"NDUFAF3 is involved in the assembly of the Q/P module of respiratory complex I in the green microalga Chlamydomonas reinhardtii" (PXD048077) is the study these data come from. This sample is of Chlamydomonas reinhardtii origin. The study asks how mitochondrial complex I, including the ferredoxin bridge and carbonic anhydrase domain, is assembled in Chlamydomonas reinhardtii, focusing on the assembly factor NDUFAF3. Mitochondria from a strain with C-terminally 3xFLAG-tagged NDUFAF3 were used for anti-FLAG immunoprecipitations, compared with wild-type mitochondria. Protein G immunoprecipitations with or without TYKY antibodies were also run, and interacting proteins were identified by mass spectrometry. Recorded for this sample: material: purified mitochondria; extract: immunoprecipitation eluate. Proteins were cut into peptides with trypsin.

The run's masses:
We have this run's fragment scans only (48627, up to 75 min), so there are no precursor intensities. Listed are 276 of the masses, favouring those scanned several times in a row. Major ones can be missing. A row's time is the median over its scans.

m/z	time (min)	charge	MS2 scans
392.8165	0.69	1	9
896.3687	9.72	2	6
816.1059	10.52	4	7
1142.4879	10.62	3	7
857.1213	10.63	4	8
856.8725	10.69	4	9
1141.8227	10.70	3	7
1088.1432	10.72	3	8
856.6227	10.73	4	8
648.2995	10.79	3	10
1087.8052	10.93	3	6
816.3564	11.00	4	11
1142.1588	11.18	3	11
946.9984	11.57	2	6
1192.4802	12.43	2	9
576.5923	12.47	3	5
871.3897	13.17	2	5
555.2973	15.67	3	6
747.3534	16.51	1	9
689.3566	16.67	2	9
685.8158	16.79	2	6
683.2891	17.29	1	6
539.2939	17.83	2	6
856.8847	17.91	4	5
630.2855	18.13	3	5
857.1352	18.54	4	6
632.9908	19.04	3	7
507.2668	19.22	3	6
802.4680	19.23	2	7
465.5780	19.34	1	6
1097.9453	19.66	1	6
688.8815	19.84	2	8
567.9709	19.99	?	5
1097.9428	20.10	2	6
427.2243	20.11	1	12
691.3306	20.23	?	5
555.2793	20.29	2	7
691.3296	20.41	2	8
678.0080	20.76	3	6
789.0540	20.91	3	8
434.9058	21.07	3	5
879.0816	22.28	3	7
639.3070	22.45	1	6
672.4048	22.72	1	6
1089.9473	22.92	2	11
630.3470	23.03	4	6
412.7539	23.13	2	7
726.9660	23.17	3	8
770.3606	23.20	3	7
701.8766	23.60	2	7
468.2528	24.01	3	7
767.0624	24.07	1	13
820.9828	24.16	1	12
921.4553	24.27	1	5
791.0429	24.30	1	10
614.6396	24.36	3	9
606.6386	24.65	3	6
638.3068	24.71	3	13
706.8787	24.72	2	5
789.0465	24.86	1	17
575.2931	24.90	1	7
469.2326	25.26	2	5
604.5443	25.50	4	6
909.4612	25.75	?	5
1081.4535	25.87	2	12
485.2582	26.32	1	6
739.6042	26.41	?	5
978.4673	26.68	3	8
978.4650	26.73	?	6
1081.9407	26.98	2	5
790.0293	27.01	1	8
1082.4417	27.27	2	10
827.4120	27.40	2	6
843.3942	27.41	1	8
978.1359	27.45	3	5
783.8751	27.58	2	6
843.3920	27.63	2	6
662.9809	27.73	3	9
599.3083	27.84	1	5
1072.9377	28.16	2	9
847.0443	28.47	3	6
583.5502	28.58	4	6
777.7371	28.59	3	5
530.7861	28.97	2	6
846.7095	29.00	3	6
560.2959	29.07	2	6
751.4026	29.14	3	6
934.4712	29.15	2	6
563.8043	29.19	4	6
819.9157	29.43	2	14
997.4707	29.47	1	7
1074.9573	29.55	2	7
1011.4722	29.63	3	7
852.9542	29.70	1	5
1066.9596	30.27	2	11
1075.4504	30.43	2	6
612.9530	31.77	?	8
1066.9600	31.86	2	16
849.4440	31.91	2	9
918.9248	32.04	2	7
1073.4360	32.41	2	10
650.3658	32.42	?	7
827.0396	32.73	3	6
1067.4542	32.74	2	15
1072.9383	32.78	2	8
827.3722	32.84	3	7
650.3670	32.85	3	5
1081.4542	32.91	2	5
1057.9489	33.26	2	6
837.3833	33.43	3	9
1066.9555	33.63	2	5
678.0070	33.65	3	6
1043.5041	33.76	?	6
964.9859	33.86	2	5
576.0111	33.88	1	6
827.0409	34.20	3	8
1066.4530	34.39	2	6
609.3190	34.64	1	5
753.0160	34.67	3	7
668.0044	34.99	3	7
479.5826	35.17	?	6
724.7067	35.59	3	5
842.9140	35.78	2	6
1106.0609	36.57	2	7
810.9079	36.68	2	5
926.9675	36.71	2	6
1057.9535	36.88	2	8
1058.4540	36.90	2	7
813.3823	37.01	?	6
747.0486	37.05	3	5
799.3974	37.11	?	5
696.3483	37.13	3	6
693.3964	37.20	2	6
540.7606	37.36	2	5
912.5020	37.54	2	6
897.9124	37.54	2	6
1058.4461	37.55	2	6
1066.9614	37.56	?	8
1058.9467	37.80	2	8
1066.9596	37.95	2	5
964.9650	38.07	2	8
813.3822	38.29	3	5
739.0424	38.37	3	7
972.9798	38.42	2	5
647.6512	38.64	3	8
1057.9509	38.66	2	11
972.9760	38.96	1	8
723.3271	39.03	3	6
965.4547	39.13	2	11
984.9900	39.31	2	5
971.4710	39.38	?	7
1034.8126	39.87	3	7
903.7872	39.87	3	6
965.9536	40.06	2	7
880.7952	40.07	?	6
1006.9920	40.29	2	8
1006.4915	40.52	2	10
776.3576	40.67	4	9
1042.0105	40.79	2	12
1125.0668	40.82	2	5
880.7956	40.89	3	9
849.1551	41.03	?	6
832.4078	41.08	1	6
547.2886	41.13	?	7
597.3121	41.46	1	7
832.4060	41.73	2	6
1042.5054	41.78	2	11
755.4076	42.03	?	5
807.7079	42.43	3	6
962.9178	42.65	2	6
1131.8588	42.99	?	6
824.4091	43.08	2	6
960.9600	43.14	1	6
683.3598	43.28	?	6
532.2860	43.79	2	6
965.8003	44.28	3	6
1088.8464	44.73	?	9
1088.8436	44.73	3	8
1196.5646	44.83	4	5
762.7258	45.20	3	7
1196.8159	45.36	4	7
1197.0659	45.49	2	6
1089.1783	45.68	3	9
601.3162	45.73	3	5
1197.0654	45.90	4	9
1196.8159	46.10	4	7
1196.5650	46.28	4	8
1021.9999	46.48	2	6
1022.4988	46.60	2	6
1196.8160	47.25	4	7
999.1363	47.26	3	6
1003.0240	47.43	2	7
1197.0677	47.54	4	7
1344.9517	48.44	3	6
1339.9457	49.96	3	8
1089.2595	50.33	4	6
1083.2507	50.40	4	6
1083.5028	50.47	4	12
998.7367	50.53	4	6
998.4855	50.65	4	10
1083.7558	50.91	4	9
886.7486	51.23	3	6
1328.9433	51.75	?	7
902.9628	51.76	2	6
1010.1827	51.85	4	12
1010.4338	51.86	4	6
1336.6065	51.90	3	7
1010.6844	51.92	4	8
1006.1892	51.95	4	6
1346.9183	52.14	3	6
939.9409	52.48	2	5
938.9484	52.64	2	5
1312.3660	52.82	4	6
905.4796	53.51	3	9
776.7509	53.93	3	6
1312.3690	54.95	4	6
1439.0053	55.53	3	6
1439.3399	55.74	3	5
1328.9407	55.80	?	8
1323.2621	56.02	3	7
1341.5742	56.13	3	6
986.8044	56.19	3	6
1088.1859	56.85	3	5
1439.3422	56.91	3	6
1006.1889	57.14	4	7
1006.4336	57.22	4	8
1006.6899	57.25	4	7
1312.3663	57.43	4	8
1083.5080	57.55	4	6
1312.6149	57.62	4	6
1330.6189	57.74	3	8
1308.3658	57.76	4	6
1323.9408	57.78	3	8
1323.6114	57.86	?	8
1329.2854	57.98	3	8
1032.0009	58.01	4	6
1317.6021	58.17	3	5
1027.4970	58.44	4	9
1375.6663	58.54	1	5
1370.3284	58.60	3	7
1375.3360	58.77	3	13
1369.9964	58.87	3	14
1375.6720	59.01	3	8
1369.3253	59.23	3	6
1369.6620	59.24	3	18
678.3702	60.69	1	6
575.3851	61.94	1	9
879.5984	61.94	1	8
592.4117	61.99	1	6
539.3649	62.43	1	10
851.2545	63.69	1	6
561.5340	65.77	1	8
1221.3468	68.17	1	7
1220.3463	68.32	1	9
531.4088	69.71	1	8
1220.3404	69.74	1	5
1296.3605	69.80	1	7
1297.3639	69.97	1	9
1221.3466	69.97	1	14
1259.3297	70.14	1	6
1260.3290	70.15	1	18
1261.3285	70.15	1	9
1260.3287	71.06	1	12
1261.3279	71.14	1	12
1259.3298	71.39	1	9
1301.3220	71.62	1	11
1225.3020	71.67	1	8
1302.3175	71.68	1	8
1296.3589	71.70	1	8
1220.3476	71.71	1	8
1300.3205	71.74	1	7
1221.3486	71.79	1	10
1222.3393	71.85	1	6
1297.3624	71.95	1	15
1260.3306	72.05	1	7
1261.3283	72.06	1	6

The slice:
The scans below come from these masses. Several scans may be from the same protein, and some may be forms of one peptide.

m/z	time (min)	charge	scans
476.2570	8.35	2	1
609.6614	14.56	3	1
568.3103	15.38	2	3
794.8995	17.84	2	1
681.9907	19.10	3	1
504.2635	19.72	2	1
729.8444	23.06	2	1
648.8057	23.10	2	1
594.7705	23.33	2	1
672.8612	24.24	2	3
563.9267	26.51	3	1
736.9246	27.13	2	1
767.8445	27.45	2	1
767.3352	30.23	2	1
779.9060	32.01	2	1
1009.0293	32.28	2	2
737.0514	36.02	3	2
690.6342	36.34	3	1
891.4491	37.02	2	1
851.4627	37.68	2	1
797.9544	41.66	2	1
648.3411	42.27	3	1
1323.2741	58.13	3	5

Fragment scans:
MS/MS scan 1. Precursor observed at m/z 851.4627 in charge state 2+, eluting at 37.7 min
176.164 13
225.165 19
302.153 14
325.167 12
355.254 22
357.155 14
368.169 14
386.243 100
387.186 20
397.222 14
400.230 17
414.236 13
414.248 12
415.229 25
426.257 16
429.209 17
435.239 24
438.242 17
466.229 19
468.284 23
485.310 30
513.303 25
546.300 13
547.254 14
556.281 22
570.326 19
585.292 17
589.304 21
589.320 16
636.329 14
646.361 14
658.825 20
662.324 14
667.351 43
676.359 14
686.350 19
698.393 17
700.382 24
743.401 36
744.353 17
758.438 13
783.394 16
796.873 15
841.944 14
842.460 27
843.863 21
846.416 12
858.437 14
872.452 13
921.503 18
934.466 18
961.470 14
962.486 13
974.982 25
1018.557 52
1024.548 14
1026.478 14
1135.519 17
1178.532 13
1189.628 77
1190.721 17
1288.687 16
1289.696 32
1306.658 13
Sequences that fit:
1. SGLGVVGNPYLVDGVQK | high
From: Aldehyde dehydrogenase domain-containing protein (CHLRE_12g501050v5, A0A2K3D385)
Interpreted peaks: 758.438 y7; 921.503 y8; 1018.557 y9; 1189.628 y11; 1288.687 y12; 414.236 b5; 513.303 b6; 570.326 b7; 636.329 y12-NH3 2+; 667.351 b8-NH3; 386.243 a5; 485.310 a6; 842.460 precursor-H2O 2+

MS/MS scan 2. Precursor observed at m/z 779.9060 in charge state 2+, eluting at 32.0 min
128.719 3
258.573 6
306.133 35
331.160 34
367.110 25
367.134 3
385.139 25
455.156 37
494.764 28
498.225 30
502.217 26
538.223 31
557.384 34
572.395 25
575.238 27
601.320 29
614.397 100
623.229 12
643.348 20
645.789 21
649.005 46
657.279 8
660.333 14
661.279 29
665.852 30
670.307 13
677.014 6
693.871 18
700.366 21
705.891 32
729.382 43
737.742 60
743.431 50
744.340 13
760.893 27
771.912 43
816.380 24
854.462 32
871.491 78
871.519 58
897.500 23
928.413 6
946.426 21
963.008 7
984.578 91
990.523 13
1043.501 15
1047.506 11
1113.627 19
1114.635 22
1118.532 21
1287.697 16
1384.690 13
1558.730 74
Sequences that fit:
1. TAGESELQEGGLLVR | very high
From: Uncharacterized protein (CHLRE_07g329861v5, A0A2K3DJT7)
Interpreted peaks: 557.384 y5; 614.397 y6; 743.431 y7; 871.491 y8; 984.578 y9; 1113.627 y10; 693.871 y13 2+; 729.382 y14 2+; 575.238 b6; 816.380 b8; 1384.690 b14; 854.462 y8-NH3; 670.307 b7-H2O; 1114.635 y10 13C

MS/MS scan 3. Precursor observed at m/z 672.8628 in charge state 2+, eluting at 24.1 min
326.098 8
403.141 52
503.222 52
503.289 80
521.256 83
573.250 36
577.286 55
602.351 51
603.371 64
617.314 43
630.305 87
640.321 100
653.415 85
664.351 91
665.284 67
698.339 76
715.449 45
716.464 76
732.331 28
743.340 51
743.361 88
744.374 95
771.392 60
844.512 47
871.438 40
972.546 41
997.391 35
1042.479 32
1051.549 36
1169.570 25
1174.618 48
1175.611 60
Sequences that fit:
1. AVSDEQLVVATGR | high
From: Dethiobiotin synthase (CHLRE_06g277200v5, A0A2K3DNQ7)
Interpreted peaks: 503.289 y5; 602.351 y6; 715.449 y7; 972.546 y9; 1174.618 y11; 743.361 b7; 664.351 precursor-NH3 2+

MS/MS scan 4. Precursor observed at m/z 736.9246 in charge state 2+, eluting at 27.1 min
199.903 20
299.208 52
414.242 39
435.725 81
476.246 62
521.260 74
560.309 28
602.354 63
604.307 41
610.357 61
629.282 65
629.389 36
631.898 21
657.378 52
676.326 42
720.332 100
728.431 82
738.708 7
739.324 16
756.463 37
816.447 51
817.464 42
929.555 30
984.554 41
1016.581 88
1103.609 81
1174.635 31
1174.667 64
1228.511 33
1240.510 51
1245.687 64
Sequences that fit:
1. KVAASSLVLQDVSR | very high
From: Mitochondrial NADH:ubiquinone oxidoreductase 19 kDa subunit (CHLRE_09g416150v5, Q6QAY3)
Interpreted peaks: 476.246 y4; 604.307 y5; 816.447 y7; 929.555 y8; 1016.581 y9; 1103.609 y10; 1174.635 y11; 1245.687 y12; 299.208 b3; 756.463 b8

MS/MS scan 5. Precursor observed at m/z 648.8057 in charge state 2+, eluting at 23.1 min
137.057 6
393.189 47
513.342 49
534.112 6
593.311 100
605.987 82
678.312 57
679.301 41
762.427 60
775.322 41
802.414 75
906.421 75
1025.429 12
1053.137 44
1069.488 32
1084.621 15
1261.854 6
Sequences that fit:
1. NLYLDSAEDTR | moderate
From: Aldehyde dehydrogenase domain-containing protein (CHLRE_12g501050v5, A0A2K3D385), if the peptide is right
Interpreted peaks: 678.312 y6; 1069.488 y9; 906.421 b8; 775.322 y7-H2O

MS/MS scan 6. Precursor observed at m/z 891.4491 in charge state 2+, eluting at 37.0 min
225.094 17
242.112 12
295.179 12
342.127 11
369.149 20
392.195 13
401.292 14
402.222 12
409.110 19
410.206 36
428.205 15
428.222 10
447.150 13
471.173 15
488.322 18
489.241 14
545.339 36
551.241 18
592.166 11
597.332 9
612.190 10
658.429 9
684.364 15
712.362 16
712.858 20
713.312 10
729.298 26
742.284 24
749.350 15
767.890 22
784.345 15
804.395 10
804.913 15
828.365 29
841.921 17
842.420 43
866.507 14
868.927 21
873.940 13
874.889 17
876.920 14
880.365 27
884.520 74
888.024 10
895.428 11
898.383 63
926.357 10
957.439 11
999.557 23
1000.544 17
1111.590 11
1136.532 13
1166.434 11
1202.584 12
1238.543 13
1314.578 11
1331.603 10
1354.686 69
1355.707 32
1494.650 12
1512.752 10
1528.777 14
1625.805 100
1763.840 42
Sequences that fit:
1. VGPSSPEEDPEIGSILR | very high
From: Protein kinase domain-containing protein (CHLRE_09g393650v5, A0A2K3DDD0)
Interpreted peaks: 401.292 y3; 488.322 y4; 545.339 y5; 658.429 y6; 884.520 y8; 999.557 y9; 1354.686 y12; 1528.777 y14; 1625.805 y15; 841.921 y16 2+; 428.222 b5; 898.383 b9; 866.507 y8-H2O; 1111.590 y10-NH3; 712.362 y13-H2O 2+; 712.858 y13-NH3 2+; 804.395 y15-H2O 2+; 410.206 b5-H2O; 880.365 b9-H2O; 471.173 internal PEED; 597.332 internal PEIGSI

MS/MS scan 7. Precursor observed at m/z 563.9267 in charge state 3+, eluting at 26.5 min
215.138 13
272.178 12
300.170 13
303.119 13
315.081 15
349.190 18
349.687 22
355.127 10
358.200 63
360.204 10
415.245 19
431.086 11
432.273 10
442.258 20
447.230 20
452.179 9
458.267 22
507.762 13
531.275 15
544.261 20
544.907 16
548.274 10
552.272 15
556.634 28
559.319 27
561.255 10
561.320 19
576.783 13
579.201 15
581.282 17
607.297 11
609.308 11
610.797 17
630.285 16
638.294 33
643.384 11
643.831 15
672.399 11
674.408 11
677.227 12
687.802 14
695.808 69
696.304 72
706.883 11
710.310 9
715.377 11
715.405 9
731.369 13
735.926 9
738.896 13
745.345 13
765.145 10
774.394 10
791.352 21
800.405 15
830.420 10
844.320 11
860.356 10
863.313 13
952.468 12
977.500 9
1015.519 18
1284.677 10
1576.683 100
Sequences that fit:
1. LWDDGC[+57.0215]IDPADTRR | very high
From: methylcrotonoyl-CoA carboxylase (CHLRE_03g181200v5, A0A2K3DXT5)
Interpreted peaks: 432.273 y3; 715.377 y6; 358.200 y6 2+; 830.420 y7; 552.272 y9 2+; 638.294 y11 2+; 695.808 y12 2+; 1576.683 y13; 300.170 b2; 860.356 b7; 415.245 y3-NH3; 349.190 y6-H2O 2+; 349.687 y6-NH3 2+; 272.178 a2; 696.304 y12 2+ 13C

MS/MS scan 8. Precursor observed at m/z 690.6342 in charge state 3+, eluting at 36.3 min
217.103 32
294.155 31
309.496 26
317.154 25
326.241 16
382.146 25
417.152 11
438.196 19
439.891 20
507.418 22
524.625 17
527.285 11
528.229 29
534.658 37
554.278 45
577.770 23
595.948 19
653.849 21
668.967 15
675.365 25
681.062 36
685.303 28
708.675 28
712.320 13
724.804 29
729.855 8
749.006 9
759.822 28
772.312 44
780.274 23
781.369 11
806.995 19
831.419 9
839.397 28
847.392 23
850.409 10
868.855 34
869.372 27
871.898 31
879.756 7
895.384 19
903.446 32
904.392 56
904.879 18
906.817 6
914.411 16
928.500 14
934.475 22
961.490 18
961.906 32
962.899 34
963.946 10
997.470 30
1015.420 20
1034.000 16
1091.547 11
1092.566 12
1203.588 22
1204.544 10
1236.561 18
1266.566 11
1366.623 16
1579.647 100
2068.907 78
Sequences that fit: unknown

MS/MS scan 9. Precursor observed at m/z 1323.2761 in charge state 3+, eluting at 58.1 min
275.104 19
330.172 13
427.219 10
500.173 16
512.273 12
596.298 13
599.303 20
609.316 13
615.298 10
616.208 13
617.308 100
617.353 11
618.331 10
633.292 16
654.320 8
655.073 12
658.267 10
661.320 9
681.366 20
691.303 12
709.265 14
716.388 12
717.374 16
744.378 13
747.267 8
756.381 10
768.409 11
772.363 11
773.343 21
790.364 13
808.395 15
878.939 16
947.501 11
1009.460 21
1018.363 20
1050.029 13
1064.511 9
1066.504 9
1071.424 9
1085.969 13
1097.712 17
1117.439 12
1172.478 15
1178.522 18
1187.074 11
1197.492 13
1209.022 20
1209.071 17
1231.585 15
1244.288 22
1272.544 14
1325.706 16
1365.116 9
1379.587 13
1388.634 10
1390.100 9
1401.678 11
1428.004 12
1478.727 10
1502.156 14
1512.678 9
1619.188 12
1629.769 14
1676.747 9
Sequences that fit: no reliable match

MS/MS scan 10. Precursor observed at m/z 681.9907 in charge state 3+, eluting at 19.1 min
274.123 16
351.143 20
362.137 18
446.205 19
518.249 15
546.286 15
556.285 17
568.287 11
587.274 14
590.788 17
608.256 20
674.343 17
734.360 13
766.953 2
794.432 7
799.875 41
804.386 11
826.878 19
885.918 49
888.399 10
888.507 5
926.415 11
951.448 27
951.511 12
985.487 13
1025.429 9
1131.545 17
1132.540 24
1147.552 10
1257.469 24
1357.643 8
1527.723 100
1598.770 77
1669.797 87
Sequences that fit:
1. AAMTAAYDTQARPEYASAR | high
From: methylcrotonoyl-CoA carboxylase (CHLRE_03g181200v5, A0A2K3DXT5)
Interpreted peaks: 1527.723 y13; 1598.770 y14; 799.875 y14 2+; 1669.797 y15; 885.918 y16 2+; 951.448 y17 2+; 274.123 b3; 446.205 b5; 1131.545 y10-NH3; 826.878 y15-NH3 2+; 926.415 b18-H2O 2+; 1132.540 y10-NH3 13C

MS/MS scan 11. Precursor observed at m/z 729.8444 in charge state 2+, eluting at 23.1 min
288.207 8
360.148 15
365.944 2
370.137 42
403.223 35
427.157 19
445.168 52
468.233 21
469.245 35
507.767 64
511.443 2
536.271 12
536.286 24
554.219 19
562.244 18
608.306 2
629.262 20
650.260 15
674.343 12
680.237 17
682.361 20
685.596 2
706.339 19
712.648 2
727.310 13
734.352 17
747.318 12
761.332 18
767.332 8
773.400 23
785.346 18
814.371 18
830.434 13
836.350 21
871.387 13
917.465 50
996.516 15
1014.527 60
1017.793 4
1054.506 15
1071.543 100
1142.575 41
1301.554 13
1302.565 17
Sequences that fit:
1. GGDSAGPSGVGDVDLR | very high
From: Kinesin-like protein KLP1 (KLP1, P46870)
Interpreted peaks: 288.207 y2; 403.223 y3; 674.343 y6; 773.400 y7; 830.434 y8; 917.465 y9; 1014.527 y10; 507.767 y10 2+; 1071.543 y11; 536.271 y11 2+; 1142.575 y12; 445.168 b6; 629.262 b8; 785.346 b10; 996.516 y10-H2O; 1054.506 y11-NH3; 370.137 b5-H2O; 427.157 b6-H2O; 767.332 b10-H2O

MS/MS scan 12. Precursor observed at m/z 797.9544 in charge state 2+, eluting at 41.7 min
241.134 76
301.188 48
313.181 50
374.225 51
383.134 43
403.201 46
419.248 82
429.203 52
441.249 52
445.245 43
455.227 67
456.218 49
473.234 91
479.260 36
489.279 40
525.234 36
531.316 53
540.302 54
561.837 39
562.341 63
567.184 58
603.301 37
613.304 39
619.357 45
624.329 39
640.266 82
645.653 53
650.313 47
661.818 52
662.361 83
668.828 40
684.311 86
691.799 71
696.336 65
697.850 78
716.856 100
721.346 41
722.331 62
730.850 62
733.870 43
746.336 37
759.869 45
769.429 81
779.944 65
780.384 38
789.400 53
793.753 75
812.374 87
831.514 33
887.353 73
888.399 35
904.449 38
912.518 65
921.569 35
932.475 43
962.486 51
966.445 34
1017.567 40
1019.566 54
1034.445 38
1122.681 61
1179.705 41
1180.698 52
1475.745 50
Sequences that fit:
1. SALSGGPNLPAVLATAR | very low
From: Protein kinase domain-containing protein (CHLRE_09g393650v5, A0A2K3DDD0), if the peptide is right
Interpreted peaks: 531.316 y5; 1122.681 y11; 561.837 y11 2+; 1179.705 y12; 662.361 y14 2+; 473.234 b6; 455.227 b6-H2O; 780.384 b9-NH3; 1180.698 y12 13C

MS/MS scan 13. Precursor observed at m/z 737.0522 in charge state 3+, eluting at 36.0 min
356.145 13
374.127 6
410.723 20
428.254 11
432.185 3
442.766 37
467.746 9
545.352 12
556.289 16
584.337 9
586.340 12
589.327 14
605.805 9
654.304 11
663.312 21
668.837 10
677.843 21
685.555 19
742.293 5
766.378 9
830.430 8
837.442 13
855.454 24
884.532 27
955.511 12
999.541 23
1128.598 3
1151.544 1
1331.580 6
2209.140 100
Relative to scan 6, the neutral mass is about 427.25 Da heavier. Shared peaks include scan 6's y5, y8 and y9. Shifted by that mass: that scan's b5 to 855.454 (b9 here).
Sequences that fit:
1. ALDKVGPSSPEEDPEIGSILR | high
From: Protein kinase domain-containing protein (CHLRE_09g393650v5, A0A2K3DDD0)
Interpreted peaks: 545.352 y5; 884.532 y8; 442.766 y8 2+; 999.541 y9; 1128.598 y10; 677.843 y12 2+; 955.511 y18 2+; 428.254 b4; 584.337 b6; 855.454 b9; 605.805 b12 2+; 663.312 b13 2+; 556.289 y10-NH3 2+; 668.837 y12-H2O 2+; 837.442 b9-H2O; 467.746 b10-H2O 2+; 654.304 b13-H2O 2+; 2209.140 precursor; 356.145 internal PEE

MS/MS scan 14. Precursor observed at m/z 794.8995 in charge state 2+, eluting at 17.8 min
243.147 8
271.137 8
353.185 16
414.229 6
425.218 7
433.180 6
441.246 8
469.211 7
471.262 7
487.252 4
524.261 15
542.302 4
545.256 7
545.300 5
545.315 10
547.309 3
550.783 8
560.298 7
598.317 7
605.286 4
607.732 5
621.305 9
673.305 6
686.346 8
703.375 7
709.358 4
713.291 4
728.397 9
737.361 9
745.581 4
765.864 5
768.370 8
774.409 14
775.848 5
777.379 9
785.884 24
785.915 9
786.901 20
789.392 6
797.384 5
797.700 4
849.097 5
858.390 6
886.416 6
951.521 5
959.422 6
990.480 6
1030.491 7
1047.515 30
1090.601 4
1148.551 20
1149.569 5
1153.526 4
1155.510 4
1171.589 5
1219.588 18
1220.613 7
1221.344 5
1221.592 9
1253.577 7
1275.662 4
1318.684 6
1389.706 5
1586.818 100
Sequences that fit:
1. QAAVATGSEASAGALER | very high
From: lipoyl(octanoyl) transferase (CHLRE_01g010350v5, A8HP70)
Interpreted peaks: 545.300 y5; 703.375 y7; 774.409 y8; 990.480 y10; 1047.515 y11; 524.261 y11 2+; 1148.551 y12; 1219.588 y13; 1318.684 y14; 1389.706 y15; 271.137 b3; 441.246 b5; 542.302 b6; 686.346 b8; 886.416 b10; 471.262 y4-NH3; 1030.491 y11-NH3; 353.185 b4-NH3; 797.384 b9-H2O; 1155.510 b14-NH3; 243.147 a3; 785.884 precursor-H2O 2+

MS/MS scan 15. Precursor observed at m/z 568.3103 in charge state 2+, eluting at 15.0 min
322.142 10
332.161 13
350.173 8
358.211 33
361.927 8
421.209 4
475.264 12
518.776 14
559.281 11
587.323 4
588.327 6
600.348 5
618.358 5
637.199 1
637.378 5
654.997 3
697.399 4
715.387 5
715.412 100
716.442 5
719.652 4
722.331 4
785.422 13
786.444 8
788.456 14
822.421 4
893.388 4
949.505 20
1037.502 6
Sequences that fit:
1. VSYAPSDLRK | very high
From: Mitochondrial NADH:ubiquinone oxidoreductase 19 kDa subunit (CHLRE_09g416150v5, Q6QAY3)
Interpreted peaks: 618.358 y5; 715.412 y6; 358.211 y6 2+; 786.444 y7; 949.505 y8; 475.264 y8 2+; 518.776 y9 2+; 350.173 b3; 421.209 b4; 600.348 y5-H2O; 697.399 y6-H2O; 332.161 b3-H2O; 322.142 internal SYA

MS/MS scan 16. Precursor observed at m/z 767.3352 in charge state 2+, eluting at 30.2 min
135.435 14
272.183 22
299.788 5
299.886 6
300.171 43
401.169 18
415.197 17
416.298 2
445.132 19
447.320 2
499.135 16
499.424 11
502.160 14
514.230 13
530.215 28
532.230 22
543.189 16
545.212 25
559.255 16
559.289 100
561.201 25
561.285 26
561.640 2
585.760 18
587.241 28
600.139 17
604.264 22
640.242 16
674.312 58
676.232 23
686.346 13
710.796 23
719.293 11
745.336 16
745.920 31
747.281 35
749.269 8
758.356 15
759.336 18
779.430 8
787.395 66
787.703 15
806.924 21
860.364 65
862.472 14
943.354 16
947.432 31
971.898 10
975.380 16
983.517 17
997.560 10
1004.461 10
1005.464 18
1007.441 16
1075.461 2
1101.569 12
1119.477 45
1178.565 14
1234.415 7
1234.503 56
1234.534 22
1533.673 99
Relative to scan 7, the neutral mass is about 156.10 Da lighter. Shared peaks include scan 7's b2 and b7. Shifted by that mass: scan 7's y7 to 674.312 (y6 here).
Sequences that fit:
1. LWDDGC[+57.0215]IDPADTR | very high
From: methylcrotonoyl-CoA carboxylase (CHLRE_03g181200v5, A0A2K3DXT5)
Interpreted peaks: 559.289 y5; 674.312 y6; 787.395 y7; 947.432 y8; 1004.461 y9; 1119.477 y10; 1234.503 y11; 710.796 y12 2+; 300.171 b2; 415.197 b3; 530.215 b4; 587.241 b5; 747.281 b6; 860.364 b7; 975.380 b8; 559.255 a5; 1533.673 precursor

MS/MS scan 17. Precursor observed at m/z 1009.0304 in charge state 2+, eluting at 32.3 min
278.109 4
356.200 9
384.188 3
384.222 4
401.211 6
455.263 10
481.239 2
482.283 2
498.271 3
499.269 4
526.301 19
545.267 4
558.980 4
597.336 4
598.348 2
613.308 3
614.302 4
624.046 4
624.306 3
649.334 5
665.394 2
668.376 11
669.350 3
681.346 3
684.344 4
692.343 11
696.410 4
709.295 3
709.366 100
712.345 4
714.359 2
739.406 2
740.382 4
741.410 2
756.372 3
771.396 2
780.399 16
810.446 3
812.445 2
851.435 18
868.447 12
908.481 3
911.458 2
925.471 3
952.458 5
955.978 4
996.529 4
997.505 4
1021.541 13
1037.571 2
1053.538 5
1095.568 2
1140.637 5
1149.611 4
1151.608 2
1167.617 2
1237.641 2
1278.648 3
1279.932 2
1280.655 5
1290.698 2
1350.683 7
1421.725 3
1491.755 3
Sequences that fit:
1. AAVAAAAAAAEQGLAAPPNPER | very high
From: Flagellar radial spoke protein 1 (RSP1, Q27YU0)
Interpreted peaks: 401.211 y3; 709.366 y6; 780.399 y7; 851.435 y8; 1021.541 y10; 1149.611 y11; 1278.648 y12; 1491.755 y15; 384.222 b5; 455.263 b6; 526.301 b7; 597.336 b8; 668.376 b9; 739.406 b10; 868.447 b11; 996.529 b12; 1053.538 b13; 1237.641 b15; 384.188 y3-NH3; 692.343 y6-NH3; 1290.698 b16-H2O

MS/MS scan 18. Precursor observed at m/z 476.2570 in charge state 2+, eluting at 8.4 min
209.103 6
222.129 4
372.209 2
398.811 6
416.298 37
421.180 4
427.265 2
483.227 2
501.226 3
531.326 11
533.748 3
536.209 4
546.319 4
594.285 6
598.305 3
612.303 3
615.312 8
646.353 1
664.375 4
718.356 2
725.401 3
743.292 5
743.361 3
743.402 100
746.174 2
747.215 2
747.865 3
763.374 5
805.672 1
Sequences that fit:
1. AHPDDLRK | very high
From: Mitochondrial NADH:ubiquinone oxidoreductase 19 kDa subunit (CHLRE_09g416150v5, Q6QAY3)
Interpreted peaks: 416.298 y3; 531.326 y4; 646.353 y5; 743.402 y6; 372.209 y6 2+; 209.103 b2; 421.180 b4; 536.209 b5; 725.401 y6-H2O

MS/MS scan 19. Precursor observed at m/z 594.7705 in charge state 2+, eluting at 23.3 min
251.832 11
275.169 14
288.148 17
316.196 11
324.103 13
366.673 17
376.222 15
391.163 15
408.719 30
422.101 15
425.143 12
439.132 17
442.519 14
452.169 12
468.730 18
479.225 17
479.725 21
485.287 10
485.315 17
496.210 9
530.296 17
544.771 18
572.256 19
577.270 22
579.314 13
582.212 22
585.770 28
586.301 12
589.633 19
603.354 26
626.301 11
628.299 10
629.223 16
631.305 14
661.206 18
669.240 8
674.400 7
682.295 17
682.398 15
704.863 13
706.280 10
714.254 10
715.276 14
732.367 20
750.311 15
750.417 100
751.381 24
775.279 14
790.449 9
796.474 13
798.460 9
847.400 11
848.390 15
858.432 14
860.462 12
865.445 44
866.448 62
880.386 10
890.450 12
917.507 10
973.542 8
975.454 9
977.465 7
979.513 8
Sequences that fit:
1. C[+57.0215]YDFQVTGAK | very high
From: Protein kinase domain-containing protein (CHLRE_09g393650v5, A0A2K3DDD0)
Interpreted peaks: 275.169 y3; 376.222 y4; 603.354 y6; 750.417 y7; 865.445 y8; 324.103 b2; 439.132 b3; 714.254 b5; 585.770 precursor-H2O 2+; 391.163 internal DFQ

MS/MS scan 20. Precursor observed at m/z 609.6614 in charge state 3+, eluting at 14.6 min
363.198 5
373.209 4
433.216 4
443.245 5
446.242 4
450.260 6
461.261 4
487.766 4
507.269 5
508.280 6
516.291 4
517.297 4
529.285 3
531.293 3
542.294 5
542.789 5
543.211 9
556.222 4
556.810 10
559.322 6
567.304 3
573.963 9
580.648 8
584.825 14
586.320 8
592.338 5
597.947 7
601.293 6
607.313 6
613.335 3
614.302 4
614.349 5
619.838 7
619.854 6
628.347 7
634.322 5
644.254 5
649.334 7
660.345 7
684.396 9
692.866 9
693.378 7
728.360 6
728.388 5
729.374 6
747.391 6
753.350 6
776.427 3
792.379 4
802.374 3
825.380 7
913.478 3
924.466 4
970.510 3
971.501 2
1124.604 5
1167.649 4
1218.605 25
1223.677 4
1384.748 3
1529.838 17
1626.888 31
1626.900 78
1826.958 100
Sequences that fit:
1. AEPYKAPVGGKDVAAEPK | very high
From: Protein kinase domain-containing protein (CHLRE_09g393650v5, A0A2K3DDD0)
Interpreted peaks: 373.209 y3; 614.349 y6; 729.374 y7; 971.501 y10; 1167.649 y12; 619.838 y13 2+; 1529.838 y15; 1626.888 y16; 660.345 b6; 913.478 b9; 970.510 b10; 607.313 b12 2+; 1826.958 precursor

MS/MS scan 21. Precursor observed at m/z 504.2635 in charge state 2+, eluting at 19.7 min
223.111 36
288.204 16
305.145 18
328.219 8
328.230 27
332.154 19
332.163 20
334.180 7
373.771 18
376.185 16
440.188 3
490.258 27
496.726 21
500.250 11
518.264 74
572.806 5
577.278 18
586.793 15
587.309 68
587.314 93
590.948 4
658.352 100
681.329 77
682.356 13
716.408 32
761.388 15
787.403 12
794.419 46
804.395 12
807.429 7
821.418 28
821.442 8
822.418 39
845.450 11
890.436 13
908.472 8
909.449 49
Against scan 15, the neutral mass is about 128.09 Da lighter. Shifted by that mass: scan 15's y5 to 490.258 (y4 here), y6 to 587.314 (y5 here), y7 to 658.352 (y6 here), y8 to 821.418 (y7 here).
Sequences that fit:
1. VSYAPSDLR | very high
From: Mitochondrial NADH:ubiquinone oxidoreductase 19 kDa subunit (CHLRE_09g416150v5, Q6QAY3)
Interpreted peaks: 288.204 y2; 490.258 y4; 587.314 y5; 658.352 y6; 821.418 y7; 518.264 b5; 804.395 y7-NH3; 890.436 y8-H2O; 332.163 b3-H2O; 500.250 b5-H2O

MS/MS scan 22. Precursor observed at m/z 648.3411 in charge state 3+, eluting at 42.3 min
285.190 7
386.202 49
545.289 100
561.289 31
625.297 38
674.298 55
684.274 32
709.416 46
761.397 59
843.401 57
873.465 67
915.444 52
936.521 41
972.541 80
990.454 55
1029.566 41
Sequences that fit:
1. IGVMGGEQAAGVLAQVEADK | high
From: methylcrotonoyl-CoA carboxylase (CHLRE_03g181200v5, A0A2K3DXT5)
Interpreted peaks: 561.289 y5; 873.465 y8; 972.541 y9; 1029.566 y10; 915.444 y19 2+; 843.401 b9

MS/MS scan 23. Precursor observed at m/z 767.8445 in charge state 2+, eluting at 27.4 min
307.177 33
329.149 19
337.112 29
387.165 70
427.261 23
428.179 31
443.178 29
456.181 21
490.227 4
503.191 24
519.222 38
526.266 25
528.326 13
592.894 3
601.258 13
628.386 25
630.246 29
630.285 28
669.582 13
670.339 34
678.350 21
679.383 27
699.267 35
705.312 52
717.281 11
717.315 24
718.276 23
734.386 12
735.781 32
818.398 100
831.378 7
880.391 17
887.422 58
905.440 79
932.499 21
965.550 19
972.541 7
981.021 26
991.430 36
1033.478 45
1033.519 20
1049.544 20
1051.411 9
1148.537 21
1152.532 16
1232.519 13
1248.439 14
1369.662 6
Sequences that fit:
1. [-17.0265]-QFQDQSLDEASAGR | high
From: Flagellar radial spoke protein 1 (RSP1, Q27YU0)
Interpreted peaks: 705.312 y7; 818.398 y8; 905.440 y9; 1033.478 y10; 1148.537 y11; 387.165 b3; 630.246 b5; 717.281 b6; 1232.519 b11; 887.422 y9-H2O; 630.285 y12-NH3 2+; 699.267 b6-H2O; 519.222 internal FQDQ

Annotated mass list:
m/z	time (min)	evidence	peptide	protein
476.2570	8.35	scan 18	AHPDDLRK	Mitochondrial NADH:ubiquinone oxidoreductase 19 kDa subunit (Q6QAY3)
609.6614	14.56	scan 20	AEPYKAPVGGKDVAAEPK	Protein kinase domain-containing protein (A0A2K3DDD0)
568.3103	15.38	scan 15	VSYAPSDLRK	Mitochondrial NADH:ubiquinone oxidoreductase 19 kDa subunit (Q6QAY3)
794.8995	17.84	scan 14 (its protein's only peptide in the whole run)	QAAVATGSEASAGALER	lipoyl(octanoyl) transferase (A8HP70) (rests on one peptide)
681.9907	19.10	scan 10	AAMTAAYDTQARPEYASAR	methylcrotonoyl-CoA carboxylase (A0A2K3DXT5)
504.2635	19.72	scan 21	VSYAPSDLR	Mitochondrial NADH:ubiquinone oxidoreductase 19 kDa subunit (Q6QAY3)
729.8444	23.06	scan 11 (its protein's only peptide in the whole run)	GGDSAGPSGVGDVDLR	KLP1 (rests on one peptide)
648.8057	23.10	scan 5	NLYLDSAEDTR (uncertain)	Aldehyde dehydrogenase domain-containing protein (A0A2K3D385), if the peptide is right
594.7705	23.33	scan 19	C[+57.0215]YDFQVTGAK	Protein kinase domain-containing protein (A0A2K3DDD0)
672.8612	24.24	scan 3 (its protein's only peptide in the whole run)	AVSDEQLVVATGR	Dethiobiotin synthase (A0A2K3DNQ7) (rests on one peptide)
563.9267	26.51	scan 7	LWDDGC[+57.0215]IDPADTRR	methylcrotonoyl-CoA carboxylase (A0A2K3DXT5)
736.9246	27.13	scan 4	KVAASSLVLQDVSR	Mitochondrial NADH:ubiquinone oxidoreductase 19 kDa subunit (Q6QAY3)
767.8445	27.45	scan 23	[-17.0265]-QFQDQSLDEASAGR	RSP1
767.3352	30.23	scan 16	LWDDGC[+57.0215]IDPADTR	methylcrotonoyl-CoA carboxylase (A0A2K3DXT5)
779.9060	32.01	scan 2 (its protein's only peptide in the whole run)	TAGESELQEGGLLVR	Uncharacterized protein (A0A2K3DJT7) (rests on one peptide)
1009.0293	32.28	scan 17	AAVAAAAAAAEQGLAAPPNPER	RSP1
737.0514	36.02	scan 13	ALDKVGPSSPEEDPEIGSILR	Protein kinase domain-containing protein (A0A2K3DDD0)
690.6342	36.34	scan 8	not assigned	-
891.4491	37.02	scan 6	VGPSSPEEDPEIGSILR	Protein kinase domain-containing protein (A0A2K3DDD0)
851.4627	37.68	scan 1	SGLGVVGNPYLVDGVQK	Aldehyde dehydrogenase domain-containing protein (A0A2K3D385)
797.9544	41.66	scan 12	SALSGGPNLPAVLATAR (only a guess)	Protein kinase domain-containing protein (A0A2K3DDD0), if the peptide is right
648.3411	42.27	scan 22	IGVMGGEQAAGVLAQVEADK	methylcrotonoyl-CoA carboxylase (A0A2K3DXT5)
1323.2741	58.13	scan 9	not assigned	-

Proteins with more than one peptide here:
- Scans 4, 15, 18 and 21: 4 peptides of Mitochondrial NADH:ubiquinone oxidoreductase 19 kDa subunit (CHLRE_09g416150v5, Q6QAY3). These scans cover residues 75-97 and 138-145 of its 207 residues.
- Scans 6, 13, 19 and 20: 4 peptides of Protein kinase domain-containing protein (CHLRE_09g393650v5, A0A2K3DDD0). These scans cover residues 12-29, 95-115 and 335-344 of its 894 residues. Scan 12 may belong here too.
- Scans 7, 10, 16 and 22: 4 peptides of methylcrotonoyl-CoA carboxylase (CHLRE_03g181200v5, A0A2K3DXT5). These scans cover residues 514-533 and 551-583 of its 610 residues.
- Scans 17 and 23: 2 peptides of Flagellar radial spoke protein 1 (RSP1, Q27YU0). These scans cover residues 219-232 and 407-428 of its 814 residues.